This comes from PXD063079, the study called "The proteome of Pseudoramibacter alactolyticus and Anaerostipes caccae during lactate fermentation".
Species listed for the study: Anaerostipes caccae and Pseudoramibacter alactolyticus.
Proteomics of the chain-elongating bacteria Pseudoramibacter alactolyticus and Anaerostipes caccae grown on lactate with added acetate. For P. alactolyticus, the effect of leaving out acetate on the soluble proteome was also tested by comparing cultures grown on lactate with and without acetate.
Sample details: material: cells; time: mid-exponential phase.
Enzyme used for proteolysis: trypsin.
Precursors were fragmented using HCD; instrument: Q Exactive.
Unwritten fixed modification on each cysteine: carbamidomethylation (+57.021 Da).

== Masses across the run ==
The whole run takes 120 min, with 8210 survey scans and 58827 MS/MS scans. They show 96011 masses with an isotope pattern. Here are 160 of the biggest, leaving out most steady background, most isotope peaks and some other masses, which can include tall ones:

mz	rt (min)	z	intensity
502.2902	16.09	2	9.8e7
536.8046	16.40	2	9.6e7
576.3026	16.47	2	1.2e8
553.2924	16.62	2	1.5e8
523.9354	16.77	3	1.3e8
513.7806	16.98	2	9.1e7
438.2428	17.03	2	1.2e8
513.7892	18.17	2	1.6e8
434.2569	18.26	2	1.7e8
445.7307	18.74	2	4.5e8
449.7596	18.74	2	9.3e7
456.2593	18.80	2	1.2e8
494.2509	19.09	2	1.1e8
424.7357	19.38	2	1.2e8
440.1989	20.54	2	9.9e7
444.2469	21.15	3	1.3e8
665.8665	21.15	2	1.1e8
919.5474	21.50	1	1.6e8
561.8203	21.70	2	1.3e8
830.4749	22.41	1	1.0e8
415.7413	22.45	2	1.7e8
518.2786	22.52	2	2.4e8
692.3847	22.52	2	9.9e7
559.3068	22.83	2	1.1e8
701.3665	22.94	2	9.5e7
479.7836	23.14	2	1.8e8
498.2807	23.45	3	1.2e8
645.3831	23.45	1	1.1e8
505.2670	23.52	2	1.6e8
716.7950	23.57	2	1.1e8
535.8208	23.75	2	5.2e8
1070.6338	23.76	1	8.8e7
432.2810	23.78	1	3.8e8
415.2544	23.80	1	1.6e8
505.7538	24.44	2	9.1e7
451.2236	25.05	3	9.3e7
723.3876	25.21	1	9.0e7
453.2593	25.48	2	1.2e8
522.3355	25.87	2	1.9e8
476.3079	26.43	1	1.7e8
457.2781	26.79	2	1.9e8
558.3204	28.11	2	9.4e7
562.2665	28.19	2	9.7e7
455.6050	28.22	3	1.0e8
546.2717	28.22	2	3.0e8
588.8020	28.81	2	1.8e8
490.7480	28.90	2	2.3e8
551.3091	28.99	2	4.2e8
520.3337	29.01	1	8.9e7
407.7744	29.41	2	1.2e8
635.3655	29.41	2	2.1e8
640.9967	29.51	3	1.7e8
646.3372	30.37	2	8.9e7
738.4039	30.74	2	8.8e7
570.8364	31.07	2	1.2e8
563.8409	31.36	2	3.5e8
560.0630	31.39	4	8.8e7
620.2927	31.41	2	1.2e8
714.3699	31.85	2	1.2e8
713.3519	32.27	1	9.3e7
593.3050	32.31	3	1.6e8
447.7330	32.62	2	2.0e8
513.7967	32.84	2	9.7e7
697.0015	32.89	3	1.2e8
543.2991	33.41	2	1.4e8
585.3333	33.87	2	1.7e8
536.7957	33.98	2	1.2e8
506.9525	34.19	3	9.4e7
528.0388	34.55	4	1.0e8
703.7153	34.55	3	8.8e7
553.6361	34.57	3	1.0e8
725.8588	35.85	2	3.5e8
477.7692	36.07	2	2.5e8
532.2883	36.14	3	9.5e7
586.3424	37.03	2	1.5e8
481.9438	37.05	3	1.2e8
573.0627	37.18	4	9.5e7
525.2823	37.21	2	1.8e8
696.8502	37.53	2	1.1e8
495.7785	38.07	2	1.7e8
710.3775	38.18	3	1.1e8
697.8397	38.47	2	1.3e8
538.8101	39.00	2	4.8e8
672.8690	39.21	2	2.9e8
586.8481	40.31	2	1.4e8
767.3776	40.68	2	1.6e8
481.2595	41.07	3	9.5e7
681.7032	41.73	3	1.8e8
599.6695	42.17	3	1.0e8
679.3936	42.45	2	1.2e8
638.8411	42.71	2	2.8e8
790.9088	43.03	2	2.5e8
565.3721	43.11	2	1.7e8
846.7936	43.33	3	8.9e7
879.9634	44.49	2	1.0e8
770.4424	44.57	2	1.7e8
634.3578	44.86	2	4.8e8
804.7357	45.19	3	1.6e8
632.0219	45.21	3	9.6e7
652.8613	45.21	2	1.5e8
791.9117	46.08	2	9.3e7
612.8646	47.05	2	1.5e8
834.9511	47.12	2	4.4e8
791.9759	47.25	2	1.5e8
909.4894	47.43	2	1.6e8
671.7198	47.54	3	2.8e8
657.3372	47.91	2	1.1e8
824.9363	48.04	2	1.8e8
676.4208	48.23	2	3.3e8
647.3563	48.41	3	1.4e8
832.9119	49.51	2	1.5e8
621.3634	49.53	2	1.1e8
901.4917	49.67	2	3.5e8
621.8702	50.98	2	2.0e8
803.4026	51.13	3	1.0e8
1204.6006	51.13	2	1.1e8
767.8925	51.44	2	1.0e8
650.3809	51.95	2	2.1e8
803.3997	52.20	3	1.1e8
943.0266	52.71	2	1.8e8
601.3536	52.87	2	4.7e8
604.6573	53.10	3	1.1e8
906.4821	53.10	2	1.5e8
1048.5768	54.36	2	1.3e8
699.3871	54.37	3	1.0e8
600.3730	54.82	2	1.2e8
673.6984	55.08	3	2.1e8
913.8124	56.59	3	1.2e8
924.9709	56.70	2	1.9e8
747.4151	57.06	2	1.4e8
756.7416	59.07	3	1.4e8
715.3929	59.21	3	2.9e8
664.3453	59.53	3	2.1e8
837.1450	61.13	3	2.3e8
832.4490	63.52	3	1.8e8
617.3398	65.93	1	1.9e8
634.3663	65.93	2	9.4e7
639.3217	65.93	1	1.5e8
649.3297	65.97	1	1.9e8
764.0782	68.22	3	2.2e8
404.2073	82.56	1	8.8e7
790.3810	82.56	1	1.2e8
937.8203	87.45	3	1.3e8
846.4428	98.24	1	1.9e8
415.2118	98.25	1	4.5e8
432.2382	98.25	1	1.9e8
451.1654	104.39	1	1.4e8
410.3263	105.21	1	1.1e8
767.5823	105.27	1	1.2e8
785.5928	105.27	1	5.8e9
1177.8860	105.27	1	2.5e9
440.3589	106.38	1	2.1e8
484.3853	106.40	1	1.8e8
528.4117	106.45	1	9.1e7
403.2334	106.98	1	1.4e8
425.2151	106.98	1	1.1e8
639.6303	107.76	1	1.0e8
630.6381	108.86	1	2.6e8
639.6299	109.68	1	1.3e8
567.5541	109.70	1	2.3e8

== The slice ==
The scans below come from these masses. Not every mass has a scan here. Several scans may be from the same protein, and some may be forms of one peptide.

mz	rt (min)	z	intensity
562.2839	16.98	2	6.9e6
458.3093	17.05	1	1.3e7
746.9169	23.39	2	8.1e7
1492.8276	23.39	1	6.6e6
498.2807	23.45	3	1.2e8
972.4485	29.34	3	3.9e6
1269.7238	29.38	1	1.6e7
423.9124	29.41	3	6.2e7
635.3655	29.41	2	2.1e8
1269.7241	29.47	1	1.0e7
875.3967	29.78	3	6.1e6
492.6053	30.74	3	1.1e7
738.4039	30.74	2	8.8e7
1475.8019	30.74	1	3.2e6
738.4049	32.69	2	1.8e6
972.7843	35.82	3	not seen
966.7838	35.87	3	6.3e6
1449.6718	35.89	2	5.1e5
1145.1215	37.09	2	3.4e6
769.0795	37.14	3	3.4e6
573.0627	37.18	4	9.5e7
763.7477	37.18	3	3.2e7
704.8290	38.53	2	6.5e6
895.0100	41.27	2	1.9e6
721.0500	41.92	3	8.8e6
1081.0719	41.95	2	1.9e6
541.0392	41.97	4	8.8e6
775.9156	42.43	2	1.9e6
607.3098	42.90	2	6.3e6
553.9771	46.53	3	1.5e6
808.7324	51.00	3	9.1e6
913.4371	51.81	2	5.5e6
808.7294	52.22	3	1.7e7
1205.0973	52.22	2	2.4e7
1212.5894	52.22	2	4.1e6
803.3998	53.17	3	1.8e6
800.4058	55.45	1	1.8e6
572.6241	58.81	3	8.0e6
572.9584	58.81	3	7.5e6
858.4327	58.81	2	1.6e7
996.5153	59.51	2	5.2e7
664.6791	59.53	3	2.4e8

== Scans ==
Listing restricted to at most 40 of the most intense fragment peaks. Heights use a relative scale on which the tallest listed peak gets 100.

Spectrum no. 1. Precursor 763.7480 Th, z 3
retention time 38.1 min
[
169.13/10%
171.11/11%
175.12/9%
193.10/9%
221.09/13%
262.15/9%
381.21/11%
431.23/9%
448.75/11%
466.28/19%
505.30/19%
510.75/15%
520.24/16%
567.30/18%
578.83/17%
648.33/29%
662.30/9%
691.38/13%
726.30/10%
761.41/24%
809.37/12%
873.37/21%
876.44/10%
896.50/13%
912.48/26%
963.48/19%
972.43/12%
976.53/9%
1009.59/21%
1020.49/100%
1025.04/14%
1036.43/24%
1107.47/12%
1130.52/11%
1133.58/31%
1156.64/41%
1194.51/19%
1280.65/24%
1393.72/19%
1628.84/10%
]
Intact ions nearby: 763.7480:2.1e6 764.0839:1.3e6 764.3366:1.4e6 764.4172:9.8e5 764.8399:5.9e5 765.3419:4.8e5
Assignments:
175.12 → y1 +R
262.15 → y2 +S
520.24 → y4 +EE
648.33 → y5 +K
761.41 → y6 +I
381.21 → y6++
876.44 → y7 +D
963.48 → y8 +S
1020.49 → y9 +G
510.75 → y9++
1133.58 → y10 +I
567.30 → y10++
1280.65 → y11 +F
1393.72 → y12 +L
912.48 → y16++
466.28 → b4
896.50 → b8
448.75 → b8++
1009.59 → b9 +L
505.30 → b9++
1156.64 → b10 +F
578.83 → b10++
171.11 → internal-IG
431.23 → internal-PVYA
691.38 → internal-PVYALF
Call: KISHPVYALFIGSDIKEESR 99%

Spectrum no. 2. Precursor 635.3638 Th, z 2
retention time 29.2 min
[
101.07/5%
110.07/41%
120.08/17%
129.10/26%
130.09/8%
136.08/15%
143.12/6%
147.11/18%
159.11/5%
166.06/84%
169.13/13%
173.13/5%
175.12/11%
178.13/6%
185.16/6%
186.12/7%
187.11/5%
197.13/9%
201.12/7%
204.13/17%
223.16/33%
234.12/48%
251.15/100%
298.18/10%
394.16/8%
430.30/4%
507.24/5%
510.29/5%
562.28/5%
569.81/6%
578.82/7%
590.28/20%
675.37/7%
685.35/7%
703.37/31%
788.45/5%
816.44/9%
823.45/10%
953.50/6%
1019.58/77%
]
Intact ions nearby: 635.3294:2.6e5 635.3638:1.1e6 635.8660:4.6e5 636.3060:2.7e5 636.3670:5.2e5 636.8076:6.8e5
Assignments:
147.11 → y1 +K
204.13 → y2 +G
430.30 → y4 +LI
823.45 → y7 +TYE
1019.58 → y9 +PV
510.29 → y9++
578.82 → y10++ +H
251.15 → b2 +IH
953.50 → b8
129.10 → y1-H2O
130.09 → y1-NH3
186.12 → y2-H2O
187.11 → y2-NH3
569.81 → y10-H2O++
223.16 → a2
169.13 → internal-PV-CO
173.13 → internal-VT-CO
197.13 → internal-PV
201.12 → internal-VT
298.18 → internal-PVT
394.16 → internal-TYE
507.24 → internal-TYEL
590.28 → internal-PVTYE
703.37 → internal-PVTYEL
110.07 → immonium H
136.08 → immonium Y
Call: IHPVTYELIGK 99%

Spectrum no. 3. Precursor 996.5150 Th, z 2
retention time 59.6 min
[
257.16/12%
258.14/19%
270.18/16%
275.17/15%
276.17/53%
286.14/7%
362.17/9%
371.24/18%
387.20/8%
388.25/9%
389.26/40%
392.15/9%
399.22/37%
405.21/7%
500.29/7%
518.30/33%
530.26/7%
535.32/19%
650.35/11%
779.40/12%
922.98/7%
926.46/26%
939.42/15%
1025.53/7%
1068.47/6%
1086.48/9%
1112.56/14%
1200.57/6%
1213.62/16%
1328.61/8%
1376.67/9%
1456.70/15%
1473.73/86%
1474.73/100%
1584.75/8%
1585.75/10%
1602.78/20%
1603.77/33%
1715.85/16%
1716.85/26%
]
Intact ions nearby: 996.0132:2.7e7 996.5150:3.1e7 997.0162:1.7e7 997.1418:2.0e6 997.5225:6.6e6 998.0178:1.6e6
Assignments:
275.17 → y2 +QK
388.25 → y3 +I
535.32 → y4 +F
650.35 → y5 +D
779.40 → y6 +E
926.46 → y7 +F
1025.53 → y8 +V
1112.56 → y9 +S
1213.62 → y10 +T
1376.67 → y11 +Y
1473.73 → y12 +P
1602.78 → y13 +E
1715.85 → y14 +I
276.17 → b2 +FK
389.26 → b3 +I
518.30 → b4 +E
1456.70 → b12
1603.77 → b13 +F
1716.85 → b14 +I
257.16 → y2-H2O
258.14 → y2-NH3
1584.75 → y13-H2O
371.24 → b3-H2O
500.29 → b4-H2O
1585.75 → b13-H2O
362.17 → internal-PYT
392.15 → internal-FED
1474.73 → y12 13C
Call: FKIEPYTSVFEDFIQK isolated at M+1 99%

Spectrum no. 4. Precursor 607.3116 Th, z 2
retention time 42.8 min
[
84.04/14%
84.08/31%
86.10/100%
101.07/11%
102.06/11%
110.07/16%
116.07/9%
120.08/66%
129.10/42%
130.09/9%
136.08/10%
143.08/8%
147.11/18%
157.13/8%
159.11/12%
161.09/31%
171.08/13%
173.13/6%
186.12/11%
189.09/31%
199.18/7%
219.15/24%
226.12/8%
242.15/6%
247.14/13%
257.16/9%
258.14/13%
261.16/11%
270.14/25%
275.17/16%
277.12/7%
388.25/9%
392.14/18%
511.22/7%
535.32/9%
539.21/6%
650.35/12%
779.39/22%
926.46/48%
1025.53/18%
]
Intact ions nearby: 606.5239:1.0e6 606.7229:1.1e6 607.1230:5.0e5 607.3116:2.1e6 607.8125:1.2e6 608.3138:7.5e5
Assignments:
147.11 → y1 +K
275.17 → y2 +Q
388.25 → y3 +I
535.32 → y4 +F
650.35 → y5 +D
779.39 → y6 +E
926.46 → y7 +F
1025.53 → y8 +V
189.09 → b2 +TS
129.10 → y1-H2O
130.09 → y1-NH3
257.16 → y2-H2O
258.14 → y2-NH3
171.08 → b2-H2O
270.14 → b3-H2O
161.09 → a2
219.15 → internal-VF-CO
242.15 → internal-IQ
247.14 → internal-VF
277.12 → internal-FE
392.14 → internal-FED
539.21 → internal-FEDF
84.04 → immonium E-H2O
84.08 → immonium K-NH3
86.10 → immonium L/I
101.07 → immonium Q
102.06 → immonium E
120.08 → immonium F
Call: TSVFEDFIQK 99%

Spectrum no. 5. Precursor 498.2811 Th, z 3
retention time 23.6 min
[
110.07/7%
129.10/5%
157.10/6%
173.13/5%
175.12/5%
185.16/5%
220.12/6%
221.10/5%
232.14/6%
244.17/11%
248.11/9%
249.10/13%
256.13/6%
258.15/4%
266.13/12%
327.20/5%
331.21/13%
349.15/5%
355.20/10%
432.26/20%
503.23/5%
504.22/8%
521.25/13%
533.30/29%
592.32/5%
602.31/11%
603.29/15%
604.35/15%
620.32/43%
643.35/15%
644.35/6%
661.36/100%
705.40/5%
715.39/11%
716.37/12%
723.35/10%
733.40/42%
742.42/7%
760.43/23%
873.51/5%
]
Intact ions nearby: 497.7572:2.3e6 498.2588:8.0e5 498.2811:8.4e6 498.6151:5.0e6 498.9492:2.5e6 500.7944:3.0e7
Assignments:
175.12 → y1 +R
232.14 → y2 +G
331.21 → y3 +V
432.26 → y4 +T
533.30 → y5 +T
604.35 → y6 +A
661.36 → y7 +G
760.43 → y8 +V
873.51 → y9 +L
266.13 → b2 +QH
521.25 → b5 +PSA
620.32 → b6 +V
733.40 → b7 +L
258.15 → y5-H2O++
643.35 → y7-H2O
742.42 → y8-H2O
248.11 → b2-H2O
249.10 → b2-NH3
503.23 → b5-H2O
504.22 → b5-NH3
602.31 → b6-H2O
603.29 → b6-NH3
715.39 → b7-H2O
716.37 → b7-NH3
592.32 → a6
705.40 → a7
129.10 → internal-VG-CO
157.10 → internal-VG
256.13 → internal-PSA
355.20 → internal-PSAV
110.07 → immonium H
Call: QHPSAVLVGATTVGR 99%

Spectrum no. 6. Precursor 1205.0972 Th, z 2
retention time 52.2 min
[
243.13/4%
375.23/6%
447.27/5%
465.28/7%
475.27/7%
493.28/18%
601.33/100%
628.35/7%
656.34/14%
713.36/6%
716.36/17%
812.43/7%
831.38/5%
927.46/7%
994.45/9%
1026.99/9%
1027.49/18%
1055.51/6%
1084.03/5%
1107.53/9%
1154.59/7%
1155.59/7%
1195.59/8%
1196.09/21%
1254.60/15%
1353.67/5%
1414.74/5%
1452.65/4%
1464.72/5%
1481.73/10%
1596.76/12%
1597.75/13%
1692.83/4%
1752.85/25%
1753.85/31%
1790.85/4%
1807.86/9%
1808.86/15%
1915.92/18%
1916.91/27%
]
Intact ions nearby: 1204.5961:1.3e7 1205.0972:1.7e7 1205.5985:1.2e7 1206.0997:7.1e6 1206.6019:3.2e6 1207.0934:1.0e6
Assignments:
375.23 → y3 +LSR
601.33 → y5 +PE
716.36 → y6 +D
831.38 → y7 +D
994.45 → y8 +Y
1107.53 → y9 +L
1254.60 → y10 +F
1353.67 → y11 +V
1481.73 → y12 +Q
1596.76 → y13 +D
1752.85 → y15 +GV
1915.92 → y16 +Y
1026.99 → y17++ +H
243.13 → b2 +EL
493.28 → b4 +LH
656.34 → b5 +Y
713.36 → b6 +G
812.43 → b7 +V
927.46 → b8 +D
1055.51 → b9 +Q
1154.59 → b10 +V
1414.74 → b12 +FL
1692.83 → b14 +YD
1807.86 → b15 +D
475.27 → b4-H2O
465.28 → a4
628.35 → a5
1195.59 → prec-H2O++
1027.49 → y17++ 13C
1155.59 → b10 13C
1196.09 → prec-H2O++ 13C
1597.75 → y13 13C
1753.85 → y15 13C
1808.86 → b15 13C
1916.91 → y16 13C
Call: ELLHYGVDQVFLYDDPELSR isolated at M+1 99%

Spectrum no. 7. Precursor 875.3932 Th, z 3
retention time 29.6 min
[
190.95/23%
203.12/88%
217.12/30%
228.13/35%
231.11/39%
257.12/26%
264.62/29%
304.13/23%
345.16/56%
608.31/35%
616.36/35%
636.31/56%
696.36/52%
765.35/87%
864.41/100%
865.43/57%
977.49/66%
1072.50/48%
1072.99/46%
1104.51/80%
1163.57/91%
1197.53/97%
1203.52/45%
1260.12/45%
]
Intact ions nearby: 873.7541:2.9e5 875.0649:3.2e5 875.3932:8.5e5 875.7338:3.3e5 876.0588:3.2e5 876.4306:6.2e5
Assignments:
636.31 → y5
765.35 → y6 +E
864.41 → y7 +V
977.49 → y8 +I
1163.57 → y10 +GE
1104.51 → y18++
231.11 → b2 +VM
345.16 → b3 +N
1203.52 → b10
1072.50 → y18-CH4SO++
203.12 → a2
Call: VMNAPERM(+15.99)EEEQGEIVECSIEK isolated at M+1 60% / VMNAPERM(+15.99)EEEQ(+0.98)GEIVECSIEK 25%
The extra dalton could be deamidation or an isotope peak.

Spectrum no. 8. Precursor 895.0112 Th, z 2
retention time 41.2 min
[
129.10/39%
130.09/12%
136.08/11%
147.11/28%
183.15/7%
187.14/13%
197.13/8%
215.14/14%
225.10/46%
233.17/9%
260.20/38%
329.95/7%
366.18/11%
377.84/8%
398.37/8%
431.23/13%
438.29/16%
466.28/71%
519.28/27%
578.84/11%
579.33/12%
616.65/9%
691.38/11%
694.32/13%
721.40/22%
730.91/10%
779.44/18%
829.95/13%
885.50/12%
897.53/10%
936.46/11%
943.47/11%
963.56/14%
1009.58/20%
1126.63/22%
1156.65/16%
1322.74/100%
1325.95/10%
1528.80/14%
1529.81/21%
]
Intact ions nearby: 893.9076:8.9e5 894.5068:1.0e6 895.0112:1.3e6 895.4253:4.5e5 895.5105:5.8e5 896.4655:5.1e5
Assignments:
147.11 → y1 +K
260.20 → y2 +I
519.28 → y5 +GSD
779.44 → y7 +FI
963.56 → y9 +AL
1126.63 → y10 +Y
1322.74 → y12 +PV
466.28 → b4
1009.58 → b9
1156.65 → b10 +F
578.84 → b10++
1528.80 → b14
129.10 → y1-H2O
130.09 → y1-NH3
721.40 → y13-H2O++
1529.81 → y14-NH3
438.29 → a4
885.50 → prec-H2O++
197.13 → internal-PV
225.10 → internal-SH
431.23 → internal-PVYA
691.38 → internal-PVYALF
136.08 → immonium Y
579.33 → b10++ 13C
Call: KISHPVYALFIGSDIK isolated at M+1 99%

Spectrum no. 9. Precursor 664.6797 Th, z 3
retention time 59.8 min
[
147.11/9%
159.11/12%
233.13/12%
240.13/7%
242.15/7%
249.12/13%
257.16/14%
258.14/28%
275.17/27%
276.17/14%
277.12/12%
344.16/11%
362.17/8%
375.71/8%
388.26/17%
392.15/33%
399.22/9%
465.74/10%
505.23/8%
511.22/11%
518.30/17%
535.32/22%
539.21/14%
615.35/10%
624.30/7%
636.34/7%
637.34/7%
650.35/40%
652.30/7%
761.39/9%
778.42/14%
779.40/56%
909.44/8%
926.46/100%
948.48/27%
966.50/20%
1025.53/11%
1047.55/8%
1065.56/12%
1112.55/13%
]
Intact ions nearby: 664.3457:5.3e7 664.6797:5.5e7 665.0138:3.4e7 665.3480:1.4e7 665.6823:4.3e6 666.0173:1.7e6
Assignments:
147.11 → y1 +K
275.17 → y2 +Q
388.26 → y3 +I
535.32 → y4 +F
650.35 → y5 +D
779.40 → y6 +E
926.46 → y7 +F
1025.53 → y8 +V
1112.55 → y9 +S
276.17 → b2 +FK
518.30 → b4 +IE
615.35 → b5 +P
778.42 → b6 +Y
966.50 → b8 +TS
1065.56 → b9 +V
257.16 → y2-H2O
258.14 → y2-NH3
909.44 → y7-NH3
761.39 → b6-NH3
948.48 → b8-H2O
1047.55 → b9-H2O
242.15 → internal-IQ
249.12 → internal-FE-CO
277.12 → internal-FE
344.16 → internal-PYT-H2O
362.17 → internal-PYT
392.15 → internal-FED
505.23 → internal-EDFI
539.21 → internal-FEDF
Call: FKIEPYTSVFEDFIQK isolated at M+1 99%

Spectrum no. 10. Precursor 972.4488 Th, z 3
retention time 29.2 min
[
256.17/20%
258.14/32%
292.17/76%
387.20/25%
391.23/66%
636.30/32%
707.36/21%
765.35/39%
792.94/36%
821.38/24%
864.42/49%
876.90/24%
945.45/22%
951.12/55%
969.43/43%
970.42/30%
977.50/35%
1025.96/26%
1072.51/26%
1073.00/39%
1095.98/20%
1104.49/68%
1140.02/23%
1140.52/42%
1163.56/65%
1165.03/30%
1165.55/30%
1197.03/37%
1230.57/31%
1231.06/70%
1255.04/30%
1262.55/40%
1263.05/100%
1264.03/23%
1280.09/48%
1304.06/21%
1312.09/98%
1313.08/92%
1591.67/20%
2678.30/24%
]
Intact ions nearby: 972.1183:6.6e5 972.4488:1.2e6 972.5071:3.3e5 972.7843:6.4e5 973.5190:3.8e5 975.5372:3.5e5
Assignments:
765.35 → y6
864.42 → y7 +V
977.50 → y8 +I
1163.56 → y10 +GE
1104.49 → y18++
1197.03 → y20++ +NA
1262.55 → y21++ +M
1312.09 → y22++ +V
292.17 → b2 +YK
391.23 → b3 +V
636.30 → b5 +MN
707.36 → b6 +A
969.43 → b16++
1025.96 → b17++ +I
1140.02 → b19++ +VE
258.14 → y2-H2O
1095.98 → y18-NH3++
1165.03 → y20-CH4SO++
1280.09 → y22-CH4SO++
1072.51 → b9-NH3
1255.04 → b21-NH3++
1140.52 → b19++ 13C
1263.05 → y21++ 13C
Call: YKVMNAPERM(+15.99)EEEQGEIVECSIEK isolated at M+1 80% / YKVMNAP(+15.99)ERMEEEQGEIVECSIEK isolated at M+1 10%
The site of the modification is ambiguous.

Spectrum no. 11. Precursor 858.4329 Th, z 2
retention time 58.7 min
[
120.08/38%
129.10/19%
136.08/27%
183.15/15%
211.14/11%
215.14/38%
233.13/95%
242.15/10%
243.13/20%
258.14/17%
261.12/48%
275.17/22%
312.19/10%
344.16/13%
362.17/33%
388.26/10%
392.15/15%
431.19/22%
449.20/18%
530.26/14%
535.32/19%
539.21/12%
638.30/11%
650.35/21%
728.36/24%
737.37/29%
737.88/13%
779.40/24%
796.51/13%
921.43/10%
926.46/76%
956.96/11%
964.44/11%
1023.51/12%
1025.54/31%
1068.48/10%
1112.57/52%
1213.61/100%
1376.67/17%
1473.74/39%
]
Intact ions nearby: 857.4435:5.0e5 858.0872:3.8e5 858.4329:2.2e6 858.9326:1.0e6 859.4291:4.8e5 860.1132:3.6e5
Against scan 4, this peptide measures about 502.24 Da heavier. Shared peaks include scan 4's y2, y3, y4, y5, y6, y7 and y8.
Assignments:
275.17 → y2 +QK
388.26 → y3 +I
535.32 → y4 +F
650.35 → y5 +D
779.40 → y6 +E
926.46 → y7 +F
1025.54 → y8 +V
1112.57 → y9 +S
1213.61 → y10 +T
1376.67 → y11 +Y
1473.74 → y12 +P
737.37 → y12++
243.13 → b2 +IE
129.10 → y1-H2O
258.14 → y2-NH3
728.36 → y12-H2O++
215.14 → a2
312.19 → a3
233.13 → internal-PY-CO
242.15 → internal-IQ
261.12 → internal-PY
344.16 → internal-PYT-H2O
362.17 → internal-PYT
392.15 → internal-FED
449.20 → internal-PYTS
120.08 → immonium F
136.08 → immonium Y
Call: IEPYTSVFEDFIQK 99%

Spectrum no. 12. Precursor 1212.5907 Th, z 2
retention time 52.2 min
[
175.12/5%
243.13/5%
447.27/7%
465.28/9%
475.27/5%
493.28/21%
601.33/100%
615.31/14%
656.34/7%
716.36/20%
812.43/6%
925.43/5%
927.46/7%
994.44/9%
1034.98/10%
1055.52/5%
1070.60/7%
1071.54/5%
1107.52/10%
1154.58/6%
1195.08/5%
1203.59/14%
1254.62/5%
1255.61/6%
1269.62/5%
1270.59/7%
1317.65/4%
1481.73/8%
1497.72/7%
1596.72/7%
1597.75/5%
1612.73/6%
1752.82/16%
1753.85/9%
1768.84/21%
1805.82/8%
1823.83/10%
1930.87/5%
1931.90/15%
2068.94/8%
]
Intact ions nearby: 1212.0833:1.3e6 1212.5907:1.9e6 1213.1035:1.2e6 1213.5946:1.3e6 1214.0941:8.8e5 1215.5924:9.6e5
Assignments: none
Call: no confident match

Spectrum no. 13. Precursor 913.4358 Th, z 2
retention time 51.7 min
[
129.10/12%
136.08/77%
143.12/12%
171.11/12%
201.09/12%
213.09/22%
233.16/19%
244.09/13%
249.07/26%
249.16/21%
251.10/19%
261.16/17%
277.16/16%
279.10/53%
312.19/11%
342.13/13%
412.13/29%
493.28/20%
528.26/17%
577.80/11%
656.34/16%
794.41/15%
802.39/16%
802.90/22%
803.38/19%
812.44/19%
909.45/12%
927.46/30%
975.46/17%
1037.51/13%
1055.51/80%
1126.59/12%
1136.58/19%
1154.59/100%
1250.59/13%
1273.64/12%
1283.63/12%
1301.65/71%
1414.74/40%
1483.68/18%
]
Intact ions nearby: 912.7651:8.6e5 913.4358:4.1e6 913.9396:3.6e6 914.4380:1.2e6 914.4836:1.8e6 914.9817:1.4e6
Assignments:
249.07 → y2 +DD
412.13 → y3 +Y
493.28 → b4
656.34 → b5 +Y
812.44 → b7 +GV
927.46 → b8 +D
1055.51 → b9 +Q
528.26 → b9++
1154.59 → b10 +V
577.80 → b10++
1301.65 → b11 +F
1414.74 → b12 +L
794.41 → b7-H2O
909.45 → b8-H2O
1037.51 → b9-H2O
1136.58 → b10-H2O
1283.63 → b11-H2O
1126.59 → a10
233.16 → internal-FL-CO
244.09 → internal-DQ
249.16 → internal-LY-CO
251.10 → internal-YD-CO
261.16 → internal-FL
277.16 → internal-LY
279.10 → internal-YD
136.08 → immonium Y
Call: ELLHYGVDQVFLYDD 99%

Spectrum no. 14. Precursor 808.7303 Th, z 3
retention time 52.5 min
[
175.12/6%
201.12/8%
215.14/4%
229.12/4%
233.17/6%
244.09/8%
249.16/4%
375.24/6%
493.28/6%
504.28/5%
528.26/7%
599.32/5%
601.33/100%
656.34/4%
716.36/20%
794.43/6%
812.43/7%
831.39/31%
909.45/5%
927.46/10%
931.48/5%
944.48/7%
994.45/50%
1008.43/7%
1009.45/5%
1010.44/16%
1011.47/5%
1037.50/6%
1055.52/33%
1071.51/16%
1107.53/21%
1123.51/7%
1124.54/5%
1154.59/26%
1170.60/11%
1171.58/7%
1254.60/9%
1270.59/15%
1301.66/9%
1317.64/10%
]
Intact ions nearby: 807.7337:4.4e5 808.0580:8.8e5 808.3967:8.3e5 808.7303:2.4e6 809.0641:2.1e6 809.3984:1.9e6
Assignments: none
Call: unidentified

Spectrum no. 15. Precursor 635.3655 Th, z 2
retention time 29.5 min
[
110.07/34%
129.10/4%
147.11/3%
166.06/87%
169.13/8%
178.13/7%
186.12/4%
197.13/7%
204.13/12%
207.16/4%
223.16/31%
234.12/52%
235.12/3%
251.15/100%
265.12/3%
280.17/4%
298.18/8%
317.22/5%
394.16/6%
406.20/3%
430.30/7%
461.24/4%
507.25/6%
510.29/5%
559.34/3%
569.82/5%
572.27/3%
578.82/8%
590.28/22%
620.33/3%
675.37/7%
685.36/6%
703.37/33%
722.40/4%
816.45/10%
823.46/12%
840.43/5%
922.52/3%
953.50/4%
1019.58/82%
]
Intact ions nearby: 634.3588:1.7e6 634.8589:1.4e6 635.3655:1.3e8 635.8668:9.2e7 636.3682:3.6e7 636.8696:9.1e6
Same precursor as scan 2 and at about the same time. The peaks in common include that scan's b8, y1, y2, y4, y7, y9, y9++ and y10++.
Assignments:
147.11 → y1 +K
204.13 → y2 +G
317.22 → y3 +I
430.30 → y4 +L
559.34 → y5 +E
722.40 → y6 +Y
823.46 → y7 +T
922.52 → y8 +V
1019.58 → y9 +P
510.29 → y9++
578.82 → y10++ +H
251.15 → b2 +IH
840.43 → b7
953.50 → b8 +L
129.10 → y1-H2O
186.12 → y2-H2O
569.82 → y10-H2O++
223.16 → a2
169.13 → internal-PV-CO
197.13 → internal-PV
265.12 → internal-TY
280.17 → internal-PVT-H2O
298.18 → internal-PVT
394.16 → internal-TYE
406.20 → internal-YEL
461.24 → internal-PVTY
507.25 → internal-TYEL
590.28 → internal-PVTYE
703.37 → internal-PVTYEL
110.07 → immonium H
Call: IHPVTYELIGK 99%

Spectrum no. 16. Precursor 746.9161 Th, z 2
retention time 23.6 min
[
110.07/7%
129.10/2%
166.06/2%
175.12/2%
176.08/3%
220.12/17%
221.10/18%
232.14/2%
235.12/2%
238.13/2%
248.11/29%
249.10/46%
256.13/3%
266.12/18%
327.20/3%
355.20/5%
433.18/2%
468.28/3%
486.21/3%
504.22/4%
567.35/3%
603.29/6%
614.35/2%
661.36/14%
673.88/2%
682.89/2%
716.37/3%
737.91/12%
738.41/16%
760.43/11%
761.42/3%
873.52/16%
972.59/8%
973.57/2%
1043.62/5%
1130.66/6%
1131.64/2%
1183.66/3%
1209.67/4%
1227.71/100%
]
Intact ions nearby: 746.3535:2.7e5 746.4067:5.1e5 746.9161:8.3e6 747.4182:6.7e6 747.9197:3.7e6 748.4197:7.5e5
The same neutral mass as scan 5, in a different charge state and at about the same time. Recurring here: that scan's b2, y1, y2, y7, y8 and y9.
Assignments:
175.12 → y1 +R
232.14 → y2 +G
661.36 → y7
760.43 → y8 +V
873.52 → y9 +L
972.59 → y10 +V
1043.62 → y11 +A
1130.66 → y12 +S
1227.71 → y13 +P
614.35 → y13++
682.89 → y14++ +H
266.12 → b2 +QH
673.88 → y14-H2O++
248.11 → b2-H2O
249.10 → b2-NH3
433.18 → b4-NH3
504.22 → b5-NH3
603.29 → b6-NH3
716.37 → b7-NH3
238.13 → a2
737.91 → prec-H2O++
738.41 → prec-NH3++
235.12 → internal-HP
256.13 → internal-PSA
355.20 → internal-PSAV
468.28 → internal-PSAVL
567.35 → internal-PSAVLV
110.07 → immonium H
Call: QHPSAVLVGATTVGR 99%

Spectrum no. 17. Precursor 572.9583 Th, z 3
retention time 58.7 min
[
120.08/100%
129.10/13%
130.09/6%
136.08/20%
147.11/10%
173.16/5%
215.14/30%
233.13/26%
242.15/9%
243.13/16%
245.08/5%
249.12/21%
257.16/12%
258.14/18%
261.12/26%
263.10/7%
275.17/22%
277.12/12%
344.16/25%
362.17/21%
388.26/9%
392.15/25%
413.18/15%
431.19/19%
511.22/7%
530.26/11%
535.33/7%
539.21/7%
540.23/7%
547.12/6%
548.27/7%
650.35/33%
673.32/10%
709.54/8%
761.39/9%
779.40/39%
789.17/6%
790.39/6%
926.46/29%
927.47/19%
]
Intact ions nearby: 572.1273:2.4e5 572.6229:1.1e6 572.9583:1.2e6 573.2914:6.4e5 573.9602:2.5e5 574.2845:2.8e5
Assignments:
147.11 → y1 +K
275.17 → y2 +Q
388.26 → y3 +I
535.33 → y4 +F
650.35 → y5 +D
779.40 → y6 +E
926.46 → y7 +F
243.13 → b2 +IE
790.39 → b7
129.10 → y1-H2O
130.09 → y1-NH3
257.16 → y2-H2O
258.14 → y2-NH3
761.39 → y6-H2O
548.27 → y9-NH3++
673.32 → b6-H2O
215.14 → a2
233.13 → internal-PY-CO
242.15 → internal-IQ
245.08 → internal-ED
249.12 → internal-FE-CO
261.12 → internal-PY
263.10 → internal-DF
277.12 → internal-FE
344.16 → internal-PYT-H2O
362.17 → internal-PYT
392.15 → internal-FED
539.21 → internal-FEDF
120.08 → immonium F
136.08 → immonium Y
Call: IEPYTSVFEDFIQK isolated at M+1 99%

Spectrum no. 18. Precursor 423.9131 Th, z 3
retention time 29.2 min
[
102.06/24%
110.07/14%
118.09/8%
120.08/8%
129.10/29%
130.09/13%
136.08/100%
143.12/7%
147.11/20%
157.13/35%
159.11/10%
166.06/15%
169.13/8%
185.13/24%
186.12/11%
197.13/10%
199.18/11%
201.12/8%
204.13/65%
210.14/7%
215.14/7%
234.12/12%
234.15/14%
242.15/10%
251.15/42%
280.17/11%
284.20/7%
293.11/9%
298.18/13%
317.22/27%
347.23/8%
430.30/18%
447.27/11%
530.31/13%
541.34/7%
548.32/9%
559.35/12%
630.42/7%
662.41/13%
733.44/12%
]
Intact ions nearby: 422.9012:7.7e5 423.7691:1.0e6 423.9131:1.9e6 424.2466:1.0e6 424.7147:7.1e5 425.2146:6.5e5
Same neutral mass as scan 15, in a different charge state and at about the same time. Recurring here: scan 15's b2, y1, y2, y3, y4 and y5.
Assignments:
147.11 → y1 +K
204.13 → y2 +G
317.22 → y3 +I
159.11 → y3++
430.30 → y4 +L
559.35 → y5 +E
251.15 → b2 +IH
447.27 → b4 +PV
548.32 → b5 +T
129.10 → y1-H2O
130.09 → y1-NH3
186.12 → y2-H2O
541.34 → y5-H2O
530.31 → b5-H2O
169.13 → internal-PV-CO
197.13 → internal-PV
201.12 → internal-VT
280.17 → internal-PVT-H2O
284.20 → internal-LIG
293.11 → internal-YE
298.18 → internal-PVT
102.06 → immonium E
110.07 → immonium H
136.08 → immonium Y
Call: IHPVTYELIGK 99%

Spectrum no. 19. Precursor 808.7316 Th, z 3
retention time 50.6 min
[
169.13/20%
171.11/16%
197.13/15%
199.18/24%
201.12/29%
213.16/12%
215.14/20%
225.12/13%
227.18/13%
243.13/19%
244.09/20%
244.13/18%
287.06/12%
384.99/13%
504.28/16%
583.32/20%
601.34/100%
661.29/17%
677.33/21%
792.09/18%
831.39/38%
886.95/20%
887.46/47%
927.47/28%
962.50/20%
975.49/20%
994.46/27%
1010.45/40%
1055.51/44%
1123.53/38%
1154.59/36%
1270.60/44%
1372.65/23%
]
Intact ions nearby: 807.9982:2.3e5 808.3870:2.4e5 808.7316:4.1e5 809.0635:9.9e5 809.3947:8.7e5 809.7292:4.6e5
Assignments: none
Call: none found

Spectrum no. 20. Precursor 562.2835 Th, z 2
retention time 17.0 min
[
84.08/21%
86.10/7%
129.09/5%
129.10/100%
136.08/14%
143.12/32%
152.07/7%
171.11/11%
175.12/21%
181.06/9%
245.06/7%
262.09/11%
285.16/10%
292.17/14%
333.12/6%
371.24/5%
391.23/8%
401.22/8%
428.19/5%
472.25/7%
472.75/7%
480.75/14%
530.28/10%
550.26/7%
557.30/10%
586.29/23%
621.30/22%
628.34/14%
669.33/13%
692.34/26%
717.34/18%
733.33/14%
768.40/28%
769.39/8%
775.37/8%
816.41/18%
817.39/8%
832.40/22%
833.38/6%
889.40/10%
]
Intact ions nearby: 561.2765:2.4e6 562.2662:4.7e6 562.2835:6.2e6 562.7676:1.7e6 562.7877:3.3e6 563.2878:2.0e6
Assignments:
175.12 → y1 +R
401.22 → y3 +PE
472.25 → y4 +A
586.29 → y5 +N
733.33 → y6 +M(+15.99)
832.40 → y7 +V
480.75 → y8++ +K
292.17 → b2 +YK
391.23 → b3 +V
669.33 → y6-CH4SO
768.40 → y7-CH4SO
530.28 → prec-CH4SO++
333.12 → internal-M(+15.99)NA
84.08 → immonium K-NH3
136.08 → immonium Y
Call: YKVM(+15.99)NAPER 99%

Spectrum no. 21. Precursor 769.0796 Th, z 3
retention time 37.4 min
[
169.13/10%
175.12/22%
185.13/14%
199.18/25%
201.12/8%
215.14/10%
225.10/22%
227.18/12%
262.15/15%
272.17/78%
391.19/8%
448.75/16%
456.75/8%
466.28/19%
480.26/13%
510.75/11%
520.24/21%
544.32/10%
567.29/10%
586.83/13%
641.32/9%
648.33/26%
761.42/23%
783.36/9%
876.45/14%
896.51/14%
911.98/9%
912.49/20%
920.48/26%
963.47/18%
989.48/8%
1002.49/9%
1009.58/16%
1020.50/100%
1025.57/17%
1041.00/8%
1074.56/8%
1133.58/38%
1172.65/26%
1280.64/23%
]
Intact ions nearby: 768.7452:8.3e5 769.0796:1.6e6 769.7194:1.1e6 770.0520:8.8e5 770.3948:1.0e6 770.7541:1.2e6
Against scan 1, the neutral mass is about 15.99 Da heavier. The peaks in common include that scan's y6, y7, y8, y9, y9++, y10, y10++ and y11. Shifted by that mass, divided by the ion's charge: scan 1's b8 to 912.49, b8++ to 456.75, b9 to 1025.57, b10 to 1172.65, b10++ to 586.83.
Assignments:
175.12 → y1 +R
262.15 → y2 +S
391.19 → y3 +E
520.24 → y4 +E
648.33 → y5 +K
761.42 → y6 +I
876.45 → y7 +D
963.47 → y8 +S
1020.50 → y9 +G
510.75 → y9++
1133.58 → y10 +I
567.29 → y10++
1280.64 → y11 +F
920.48 → y16++
466.28 → b4
912.49 → b8
456.75 → b8++
1025.57 → b9 +L
1172.65 → b10 +F
586.83 → b10++
1002.49 → y9-H2O
185.13 → internal-AL
201.12 → internal-IS
225.10 → internal-SH
Call: KISHP(+15.99)VYALFIGSDIKEESR 70%

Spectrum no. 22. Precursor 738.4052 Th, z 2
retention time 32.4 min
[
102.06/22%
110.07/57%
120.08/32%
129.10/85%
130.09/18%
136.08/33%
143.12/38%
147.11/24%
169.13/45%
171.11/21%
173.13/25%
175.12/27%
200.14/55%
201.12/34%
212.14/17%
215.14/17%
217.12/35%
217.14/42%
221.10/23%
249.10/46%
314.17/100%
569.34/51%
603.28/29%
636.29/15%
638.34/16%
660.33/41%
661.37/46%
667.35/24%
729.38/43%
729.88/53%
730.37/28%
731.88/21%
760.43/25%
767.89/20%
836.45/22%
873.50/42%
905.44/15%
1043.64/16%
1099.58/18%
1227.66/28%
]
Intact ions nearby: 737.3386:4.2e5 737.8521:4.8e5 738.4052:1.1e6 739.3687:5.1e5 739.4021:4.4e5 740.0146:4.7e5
Compared with scan 16, this peptide measures about 17.02 Da lighter. The peaks in common include that scan's y1, y7, y8, y9 and y11. Moved by the same mass: scan 16's b2 to 249.10.
Assignments:
175.12 → y1 +R
661.37 → y7
760.43 → y8 +V
873.50 → y9 +L
1043.64 → y11 +AV
249.10 → b2 +(-17.03)-QH
603.28 → b6
221.10 → a2
729.88 → prec-NH3++
110.07 → immonium H
Call: (-17.03)-QHPSAVLVGATTVGR 90%

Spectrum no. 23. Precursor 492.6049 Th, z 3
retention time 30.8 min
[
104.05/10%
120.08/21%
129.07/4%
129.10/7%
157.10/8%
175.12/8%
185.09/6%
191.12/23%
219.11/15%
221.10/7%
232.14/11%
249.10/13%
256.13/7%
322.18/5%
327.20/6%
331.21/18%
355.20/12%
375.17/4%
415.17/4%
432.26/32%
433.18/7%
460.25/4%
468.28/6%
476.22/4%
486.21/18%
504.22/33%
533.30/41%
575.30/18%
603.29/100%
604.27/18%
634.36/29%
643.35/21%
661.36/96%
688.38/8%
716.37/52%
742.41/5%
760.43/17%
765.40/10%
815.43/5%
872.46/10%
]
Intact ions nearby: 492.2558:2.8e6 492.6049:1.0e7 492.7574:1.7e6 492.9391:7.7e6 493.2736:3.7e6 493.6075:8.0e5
The same neutral mass as scan 22, in a different charge state, but 2 min earlier. The peaks in common include that scan's b2, b6, y1, y7 and y8.
Assignments:
175.12 → y1 +R
232.14 → y2 +G
331.21 → y3 +V
432.26 → y4 +T
533.30 → y5 +T
661.36 → y7 +GA
760.43 → y8 +V
249.10 → b2 +(-17.03)-QH
433.18 → b4 +PS
504.22 → b5 +A
603.29 → b6 +V
716.37 → b7 +L
872.46 → b9 +VG
643.35 → y7-H2O
322.18 → y7-H2O++
415.17 → b4-H2O
486.21 → b5-H2O
221.10 → a2
476.22 → a5
575.30 → a6
688.38 → a7
129.07 → internal-GA
129.10 → internal-VG-CO
157.10 → internal-VG
185.09 → internal-PS
256.13 → internal-PSA
355.20 → internal-PSAV
468.28 → internal-PSAVL
Call: (-17.03)-QHPSAVLVGATTVGR 99%

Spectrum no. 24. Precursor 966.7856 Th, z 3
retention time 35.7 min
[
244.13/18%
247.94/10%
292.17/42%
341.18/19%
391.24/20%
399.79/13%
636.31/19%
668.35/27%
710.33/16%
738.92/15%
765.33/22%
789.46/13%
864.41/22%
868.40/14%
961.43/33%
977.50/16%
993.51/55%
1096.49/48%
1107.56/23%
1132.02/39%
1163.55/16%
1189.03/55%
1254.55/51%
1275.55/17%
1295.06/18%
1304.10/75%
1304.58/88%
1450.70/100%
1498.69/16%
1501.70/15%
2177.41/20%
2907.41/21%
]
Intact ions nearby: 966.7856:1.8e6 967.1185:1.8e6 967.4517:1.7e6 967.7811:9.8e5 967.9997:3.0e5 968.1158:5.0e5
Assignments:
765.33 → y6
864.41 → y7 +V
977.50 → y8 +I
1163.55 → y10 +GE
1096.49 → y18++
1189.03 → y20++ +NA
1254.55 → y21++ +M
1304.10 → y22++ +V
292.17 → b2 +YK
391.24 → b3 +V
636.31 → b5 +MN
868.40 → b14++
961.43 → b16++ +GE
1132.02 → b19++ +IVE
1295.06 → y22-H2O++
Call: YKVMNAPERMEEEQGEIVECSIEK 90%

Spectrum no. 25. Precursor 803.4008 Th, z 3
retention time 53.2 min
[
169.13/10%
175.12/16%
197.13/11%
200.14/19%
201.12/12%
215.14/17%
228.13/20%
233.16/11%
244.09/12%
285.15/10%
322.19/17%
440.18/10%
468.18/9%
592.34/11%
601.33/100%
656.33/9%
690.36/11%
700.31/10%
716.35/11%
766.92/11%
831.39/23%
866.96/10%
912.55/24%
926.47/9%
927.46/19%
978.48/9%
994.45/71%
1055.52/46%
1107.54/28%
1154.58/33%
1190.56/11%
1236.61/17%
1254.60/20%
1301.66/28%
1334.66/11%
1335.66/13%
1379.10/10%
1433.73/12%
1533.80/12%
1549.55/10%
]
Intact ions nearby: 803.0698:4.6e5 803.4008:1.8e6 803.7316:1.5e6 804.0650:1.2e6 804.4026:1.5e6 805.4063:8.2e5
Relative to scan 13, this peptide measures about 582.32 Da heavier. The peaks in common include scan 13's b5, b8, b9, b10 and b11. Moved by the same mass: that scan's y2 to 831.39 (y7 here), y3 to 994.45 (y8 here).
Assignments:
175.12 → y1 +R
601.33 → y5
716.35 → y6 +D
831.39 → y7 +D
994.45 → y8 +Y
1107.54 → y9 +L
1254.60 → y10 +F
656.33 → b5
927.46 → b8 +GVD
1055.52 → b9 +Q
1154.58 → b10 +V
1301.66 → b11 +F
1236.61 → y10-H2O
1335.66 → y11-H2O
215.14 → a2
200.14 → internal-QV-CO
201.12 → internal-LS
228.13 → internal-QV
244.09 → internal-DQ
Call: ELLHYGVDQVFLYDDPELSR 99%

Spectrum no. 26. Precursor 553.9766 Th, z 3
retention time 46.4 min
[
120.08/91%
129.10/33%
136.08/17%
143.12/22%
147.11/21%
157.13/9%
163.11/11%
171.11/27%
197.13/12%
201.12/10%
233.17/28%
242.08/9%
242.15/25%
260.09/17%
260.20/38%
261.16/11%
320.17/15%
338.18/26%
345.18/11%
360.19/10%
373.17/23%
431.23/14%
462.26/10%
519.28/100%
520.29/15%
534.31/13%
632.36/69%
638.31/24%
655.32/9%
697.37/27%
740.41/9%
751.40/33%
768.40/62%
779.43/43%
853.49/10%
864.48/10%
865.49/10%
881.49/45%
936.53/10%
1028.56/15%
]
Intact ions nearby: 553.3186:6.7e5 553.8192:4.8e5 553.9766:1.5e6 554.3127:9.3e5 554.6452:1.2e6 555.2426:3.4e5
Assignments:
147.11 → y1 +K
260.20 → y2 +I
462.26 → y4 +SD
519.28 → y5 +G
632.36 → y6 +I
779.43 → y7 +F
201.12 → b2 +IS
338.18 → b3 +H
534.31 → b5 +PV
697.37 → b6 +Y
768.40 → b7 +A
881.49 → b8 +L
1028.56 → b9 +F
129.10 → y1-H2O
320.17 → b3-H2O
740.41 → a7
853.49 → a8
197.13 → internal-PV
233.17 → internal-LF-CO
242.08 → internal-GSD-H2O
260.09 → internal-GSD
261.16 → internal-LF
360.19 → internal-PVY
373.17 → internal-IGSD
431.23 → internal-PVYA
120.08 → immonium F
136.08 → immonium Y
Call: ISHPVYALFIGSDIK 99%
Looks chimeric with: GLAIISEFAGK [z=2] - b2 171.11, b3 242.15, y6 638.31, y7 751.40, y8 864.48

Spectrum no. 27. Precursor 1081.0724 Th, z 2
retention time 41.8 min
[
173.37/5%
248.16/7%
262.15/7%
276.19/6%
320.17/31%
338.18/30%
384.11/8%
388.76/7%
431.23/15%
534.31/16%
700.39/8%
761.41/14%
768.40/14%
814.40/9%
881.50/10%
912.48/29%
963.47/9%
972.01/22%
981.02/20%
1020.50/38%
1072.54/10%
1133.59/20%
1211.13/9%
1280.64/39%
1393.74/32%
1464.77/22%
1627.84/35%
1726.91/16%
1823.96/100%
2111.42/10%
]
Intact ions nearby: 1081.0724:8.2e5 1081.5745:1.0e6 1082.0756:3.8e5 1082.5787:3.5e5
Compared with scan 1, the neutral mass is about 128.09 Da lighter. Recurring here: scan 1's y2, y6, y8, y9, y10, y11, y12 and y16++. Moved by the same mass: that scan's b4 to 338.18 (b3 here), b8 to 768.40 (b7 here), b9 to 881.50 (b8 here).
Assignments:
262.15 → y2 +SR
761.41 → y6
963.47 → y8 +SD
1020.50 → y9 +G
1133.59 → y10 +I
1280.64 → y11 +F
1393.74 → y12 +L
1464.77 → y13 +A
1627.84 → y14 +Y
1726.91 → y15 +V
1823.96 → y16 +P
912.48 → y16++
981.02 → y17++ +H
338.18 → b3 +ISH
534.31 → b5 +PV
768.40 → b7 +YA
881.50 → b8 +L
972.01 → y17-H2O++
320.17 → b3-H2O
1072.54 → prec-NH3++
431.23 → internal-PVYA
Call: ISHPVYALFIGSDIKEESR 99%

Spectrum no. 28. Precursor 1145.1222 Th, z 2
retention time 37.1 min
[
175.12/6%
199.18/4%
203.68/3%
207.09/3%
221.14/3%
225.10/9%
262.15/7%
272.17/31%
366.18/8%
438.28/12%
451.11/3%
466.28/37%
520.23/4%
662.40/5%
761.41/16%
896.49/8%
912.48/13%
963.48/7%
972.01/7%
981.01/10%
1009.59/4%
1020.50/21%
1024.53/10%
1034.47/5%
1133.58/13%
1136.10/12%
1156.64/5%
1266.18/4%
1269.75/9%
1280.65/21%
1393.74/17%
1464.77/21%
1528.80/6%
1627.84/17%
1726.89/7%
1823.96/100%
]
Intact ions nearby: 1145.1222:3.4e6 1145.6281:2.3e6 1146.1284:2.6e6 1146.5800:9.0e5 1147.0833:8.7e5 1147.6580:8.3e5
Same neutral mass as scan 1, in a different charge state. Shared peaks include that scan's y4, y6, y8, y9, y10, y11, y12 and y16++.
Assignments:
175.12 → y1 +R
262.15 → y2 +S
520.23 → y4 +EE
761.41 → y6 +IK
963.48 → y8 +SD
1020.50 → y9 +G
1133.58 → y10 +I
1280.65 → y11 +F
1393.74 → y12 +L
1464.77 → y13 +A
1627.84 → y14 +Y
1726.89 → y15 +V
1823.96 → y16 +P
912.48 → y16++
981.01 → y17++ +H
1024.53 → y18++ +S
466.28 → b4
662.40 → b6 +PV
896.49 → b8 +YA
1009.59 → b9 +L
1156.64 → b10 +F
1269.75 → b11 +I
1528.80 → b14 +GSD
972.01 → y17-H2O++
438.28 → a4
1136.10 → prec-H2O++
225.10 → internal-SH
Call: KISHPVYALFIGSDIKEESR 99%

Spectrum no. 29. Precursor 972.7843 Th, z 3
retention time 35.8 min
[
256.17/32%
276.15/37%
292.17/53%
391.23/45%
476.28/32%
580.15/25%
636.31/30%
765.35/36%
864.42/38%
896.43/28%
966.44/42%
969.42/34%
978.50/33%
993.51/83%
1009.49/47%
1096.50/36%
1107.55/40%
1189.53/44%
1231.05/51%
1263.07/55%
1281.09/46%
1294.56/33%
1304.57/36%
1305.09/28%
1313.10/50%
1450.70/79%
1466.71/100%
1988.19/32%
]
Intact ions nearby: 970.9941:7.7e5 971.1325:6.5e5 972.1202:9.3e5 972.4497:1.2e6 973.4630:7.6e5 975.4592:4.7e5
Assignments:
276.15 → y2 +EK
476.28 → y4 +SI
636.31 → y5 +C
765.35 → y6 +E
864.42 → y7 +V
1096.50 → y18++
292.17 → b2 +YK
391.23 → b3 +V
969.42 → b16++
966.44 → prec-NH3+++
Call: YKVM(+15.99)NAPERMEEEQGEIVECSIEK isolated at M+2 85%

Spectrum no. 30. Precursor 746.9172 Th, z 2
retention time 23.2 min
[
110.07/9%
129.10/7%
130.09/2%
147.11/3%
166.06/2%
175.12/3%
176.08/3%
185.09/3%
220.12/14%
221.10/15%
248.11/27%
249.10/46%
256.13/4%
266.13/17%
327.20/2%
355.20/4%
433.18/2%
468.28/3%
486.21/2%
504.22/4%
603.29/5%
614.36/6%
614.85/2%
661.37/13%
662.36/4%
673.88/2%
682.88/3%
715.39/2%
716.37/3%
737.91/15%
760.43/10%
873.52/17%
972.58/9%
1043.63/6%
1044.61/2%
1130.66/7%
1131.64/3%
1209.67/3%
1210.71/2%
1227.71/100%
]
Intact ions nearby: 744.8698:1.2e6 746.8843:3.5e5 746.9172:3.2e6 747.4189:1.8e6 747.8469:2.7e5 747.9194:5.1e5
Same neutral mass as scan 5, at another charge and at about the same time. The peaks in common include scan 5's b2, y1, y7, y8 and y9.
Assignments:
175.12 → y1 +R
661.37 → y7
760.43 → y8 +V
873.52 → y9 +L
972.58 → y10 +V
1043.63 → y11 +A
1130.66 → y12 +S
1227.71 → y13 +P
614.36 → y13++
682.88 → y14++ +H
266.13 → b2 +QH
673.88 → y14-H2O++
248.11 → b2-H2O
249.10 → b2-NH3
504.22 → b5-NH3
603.29 → b6-NH3
715.39 → b7-H2O
737.91 → prec-H2O++
185.09 → internal-PS
256.13 → internal-PSA
355.20 → internal-PSAV
468.28 → internal-PSAVL
110.07 → immonium H
Call: QHPSAVLVGATTVGR 99%

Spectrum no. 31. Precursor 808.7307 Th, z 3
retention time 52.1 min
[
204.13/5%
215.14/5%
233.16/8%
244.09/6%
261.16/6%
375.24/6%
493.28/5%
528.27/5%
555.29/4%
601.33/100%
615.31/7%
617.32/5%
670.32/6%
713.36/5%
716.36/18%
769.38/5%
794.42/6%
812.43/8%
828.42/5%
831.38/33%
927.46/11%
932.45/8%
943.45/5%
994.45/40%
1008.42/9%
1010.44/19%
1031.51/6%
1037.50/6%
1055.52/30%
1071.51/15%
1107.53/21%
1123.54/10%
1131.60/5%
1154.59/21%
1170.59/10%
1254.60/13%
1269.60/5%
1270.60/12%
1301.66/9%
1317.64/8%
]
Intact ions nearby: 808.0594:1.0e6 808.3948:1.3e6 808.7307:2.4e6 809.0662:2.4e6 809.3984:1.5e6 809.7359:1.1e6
Assignments: none
Call: unknown

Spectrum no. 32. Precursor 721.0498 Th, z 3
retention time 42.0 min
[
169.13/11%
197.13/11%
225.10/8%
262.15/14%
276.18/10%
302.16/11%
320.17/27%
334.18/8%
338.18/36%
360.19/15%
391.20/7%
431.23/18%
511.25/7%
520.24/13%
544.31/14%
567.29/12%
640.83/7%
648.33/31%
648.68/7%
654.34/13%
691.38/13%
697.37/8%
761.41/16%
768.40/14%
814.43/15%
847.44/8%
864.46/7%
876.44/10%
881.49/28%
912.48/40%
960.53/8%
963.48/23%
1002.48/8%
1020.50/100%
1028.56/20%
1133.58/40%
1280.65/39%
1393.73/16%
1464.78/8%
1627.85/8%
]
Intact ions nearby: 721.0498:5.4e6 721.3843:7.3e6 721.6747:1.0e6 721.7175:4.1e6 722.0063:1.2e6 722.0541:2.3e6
Same neutral mass as scan 27, in a different charge state and at about the same time. Recurring here: scan 27's y8, y9, y10, y11, y12, y13, y14 and y16++.
Assignments:
262.15 → y2 +SR
391.20 → y3 +E
520.24 → y4 +E
648.33 → y5 +K
761.41 → y6 +I
876.44 → y7 +D
963.48 → y8 +S
1020.50 → y9 +G
1133.58 → y10 +I
567.29 → y10++
1280.65 → y11 +F
640.83 → y11++
1393.73 → y12 +L
1464.78 → y13 +A
1627.85 → y14 +Y
814.43 → y14++
912.48 → y16++ +PV
654.34 → y17+++ +H
338.18 → b3 +ISH
697.37 → b6 +PVY
768.40 → b7 +A
881.49 → b8 +L
1028.56 → b9 +F
1002.48 → y9-H2O
320.17 → b3-H2O
169.13 → internal-PV-CO
197.13 → internal-PV
225.10 → internal-SH
334.18 → internal-VYA
360.19 → internal-PVY
431.23 → internal-PVYA
544.31 → internal-PVYAL
691.38 → internal-PVYALF
Call: ISHPVYALFIGSDIKEESR 99%

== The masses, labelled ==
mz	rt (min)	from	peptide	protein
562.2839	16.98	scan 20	YKVM(+15.99)NAPER	etfA
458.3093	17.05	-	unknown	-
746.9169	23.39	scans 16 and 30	QHPSAVLVGATTVGR	etfA
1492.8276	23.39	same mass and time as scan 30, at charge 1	QHPSAVLVGATTVGR	etfA
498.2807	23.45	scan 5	QHPSAVLVGATTVGR	etfA
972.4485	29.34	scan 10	YKVMNAPERM(+15.99)EEEQGEIVECSIEK isolated at M+1 (site uncertain)	etfA
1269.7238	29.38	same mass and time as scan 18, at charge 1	IHPVTYELIGK	etfA
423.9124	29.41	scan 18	IHPVTYELIGK	etfA
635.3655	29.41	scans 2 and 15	IHPVTYELIGK	etfA
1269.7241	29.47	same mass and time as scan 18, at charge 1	IHPVTYELIGK	etfA
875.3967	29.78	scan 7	VMNAPERM(+15.99)EEEQGEIVECSIEK isolated at M+1 (uncertain)	etfA, if the peptide is right
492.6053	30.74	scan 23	(-17.03)-QHPSAVLVGATTVGR	etfA
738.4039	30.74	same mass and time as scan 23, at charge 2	(-17.03)-QHPSAVLVGATTVGR	etfA
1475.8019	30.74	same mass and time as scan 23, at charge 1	(-17.03)-QHPSAVLVGATTVGR	etfA
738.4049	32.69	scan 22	(-17.03)-QHPSAVLVGATTVGR	etfA
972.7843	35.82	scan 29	YKVM(+15.99)NAPERMEEEQGEIVECSIEK isolated at M+2	etfA
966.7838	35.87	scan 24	YKVMNAPERMEEEQGEIVECSIEK	etfA
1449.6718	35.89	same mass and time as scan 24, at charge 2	YKVMNAPERMEEEQGEIVECSIEK	etfA
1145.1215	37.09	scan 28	KISHPVYALFIGSDIKEESR	etfA
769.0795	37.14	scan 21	KISHP(+15.99)VYALFIGSDIKEESR (uncertain)	etfA, if the peptide is right
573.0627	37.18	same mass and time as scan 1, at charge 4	KISHPVYALFIGSDIKEESR	etfA
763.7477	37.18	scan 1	KISHPVYALFIGSDIKEESR	etfA
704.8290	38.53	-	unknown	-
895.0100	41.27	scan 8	KISHPVYALFIGSDIK isolated at M+1	etfA
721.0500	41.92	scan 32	ISHPVYALFIGSDIKEESR	etfA
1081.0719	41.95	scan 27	ISHPVYALFIGSDIKEESR	etfA
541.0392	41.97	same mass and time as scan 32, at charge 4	ISHPVYALFIGSDIKEESR	etfA
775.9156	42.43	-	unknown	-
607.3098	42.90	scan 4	TSVFEDFIQK	etfA
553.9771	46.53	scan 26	ISHPVYALFIGSDIK	etfA
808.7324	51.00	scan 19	unknown	-
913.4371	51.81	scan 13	ELLHYGVDQVFLYDD	etfA
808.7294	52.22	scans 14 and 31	unknown	-
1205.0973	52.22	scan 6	ELLHYGVDQVFLYDDPELSR isolated at M+1	etfA
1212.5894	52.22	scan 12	unknown	-
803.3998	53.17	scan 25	ELLHYGVDQVFLYDDPELSR	etfA
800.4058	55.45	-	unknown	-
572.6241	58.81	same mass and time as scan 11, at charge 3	IEPYTSVFEDFIQK	etfA
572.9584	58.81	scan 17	IEPYTSVFEDFIQK isolated at M+1	etfA
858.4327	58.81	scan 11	IEPYTSVFEDFIQK	etfA
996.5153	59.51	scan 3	FKIEPYTSVFEDFIQK isolated at M+1	etfA
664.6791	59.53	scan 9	FKIEPYTSVFEDFIQK isolated at M+1	etfA

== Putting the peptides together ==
- Scans 1, 2, 3, 4, 5, 6, 8, 9, 10, 11, 13, 15, 16, 17, 18, 20, 22, 23, 24, 25, 26, 27, 28, 29, 30 and 32: 13 peptides of Electron transfer flavoprotein FAD-binding domain protein (etfA, B0MCR0, Anaerostipes caccae). These scans cover residues 84-94, 101-171 and 229-252 of its 397 residues. Scans 7 and 21 may belong here too.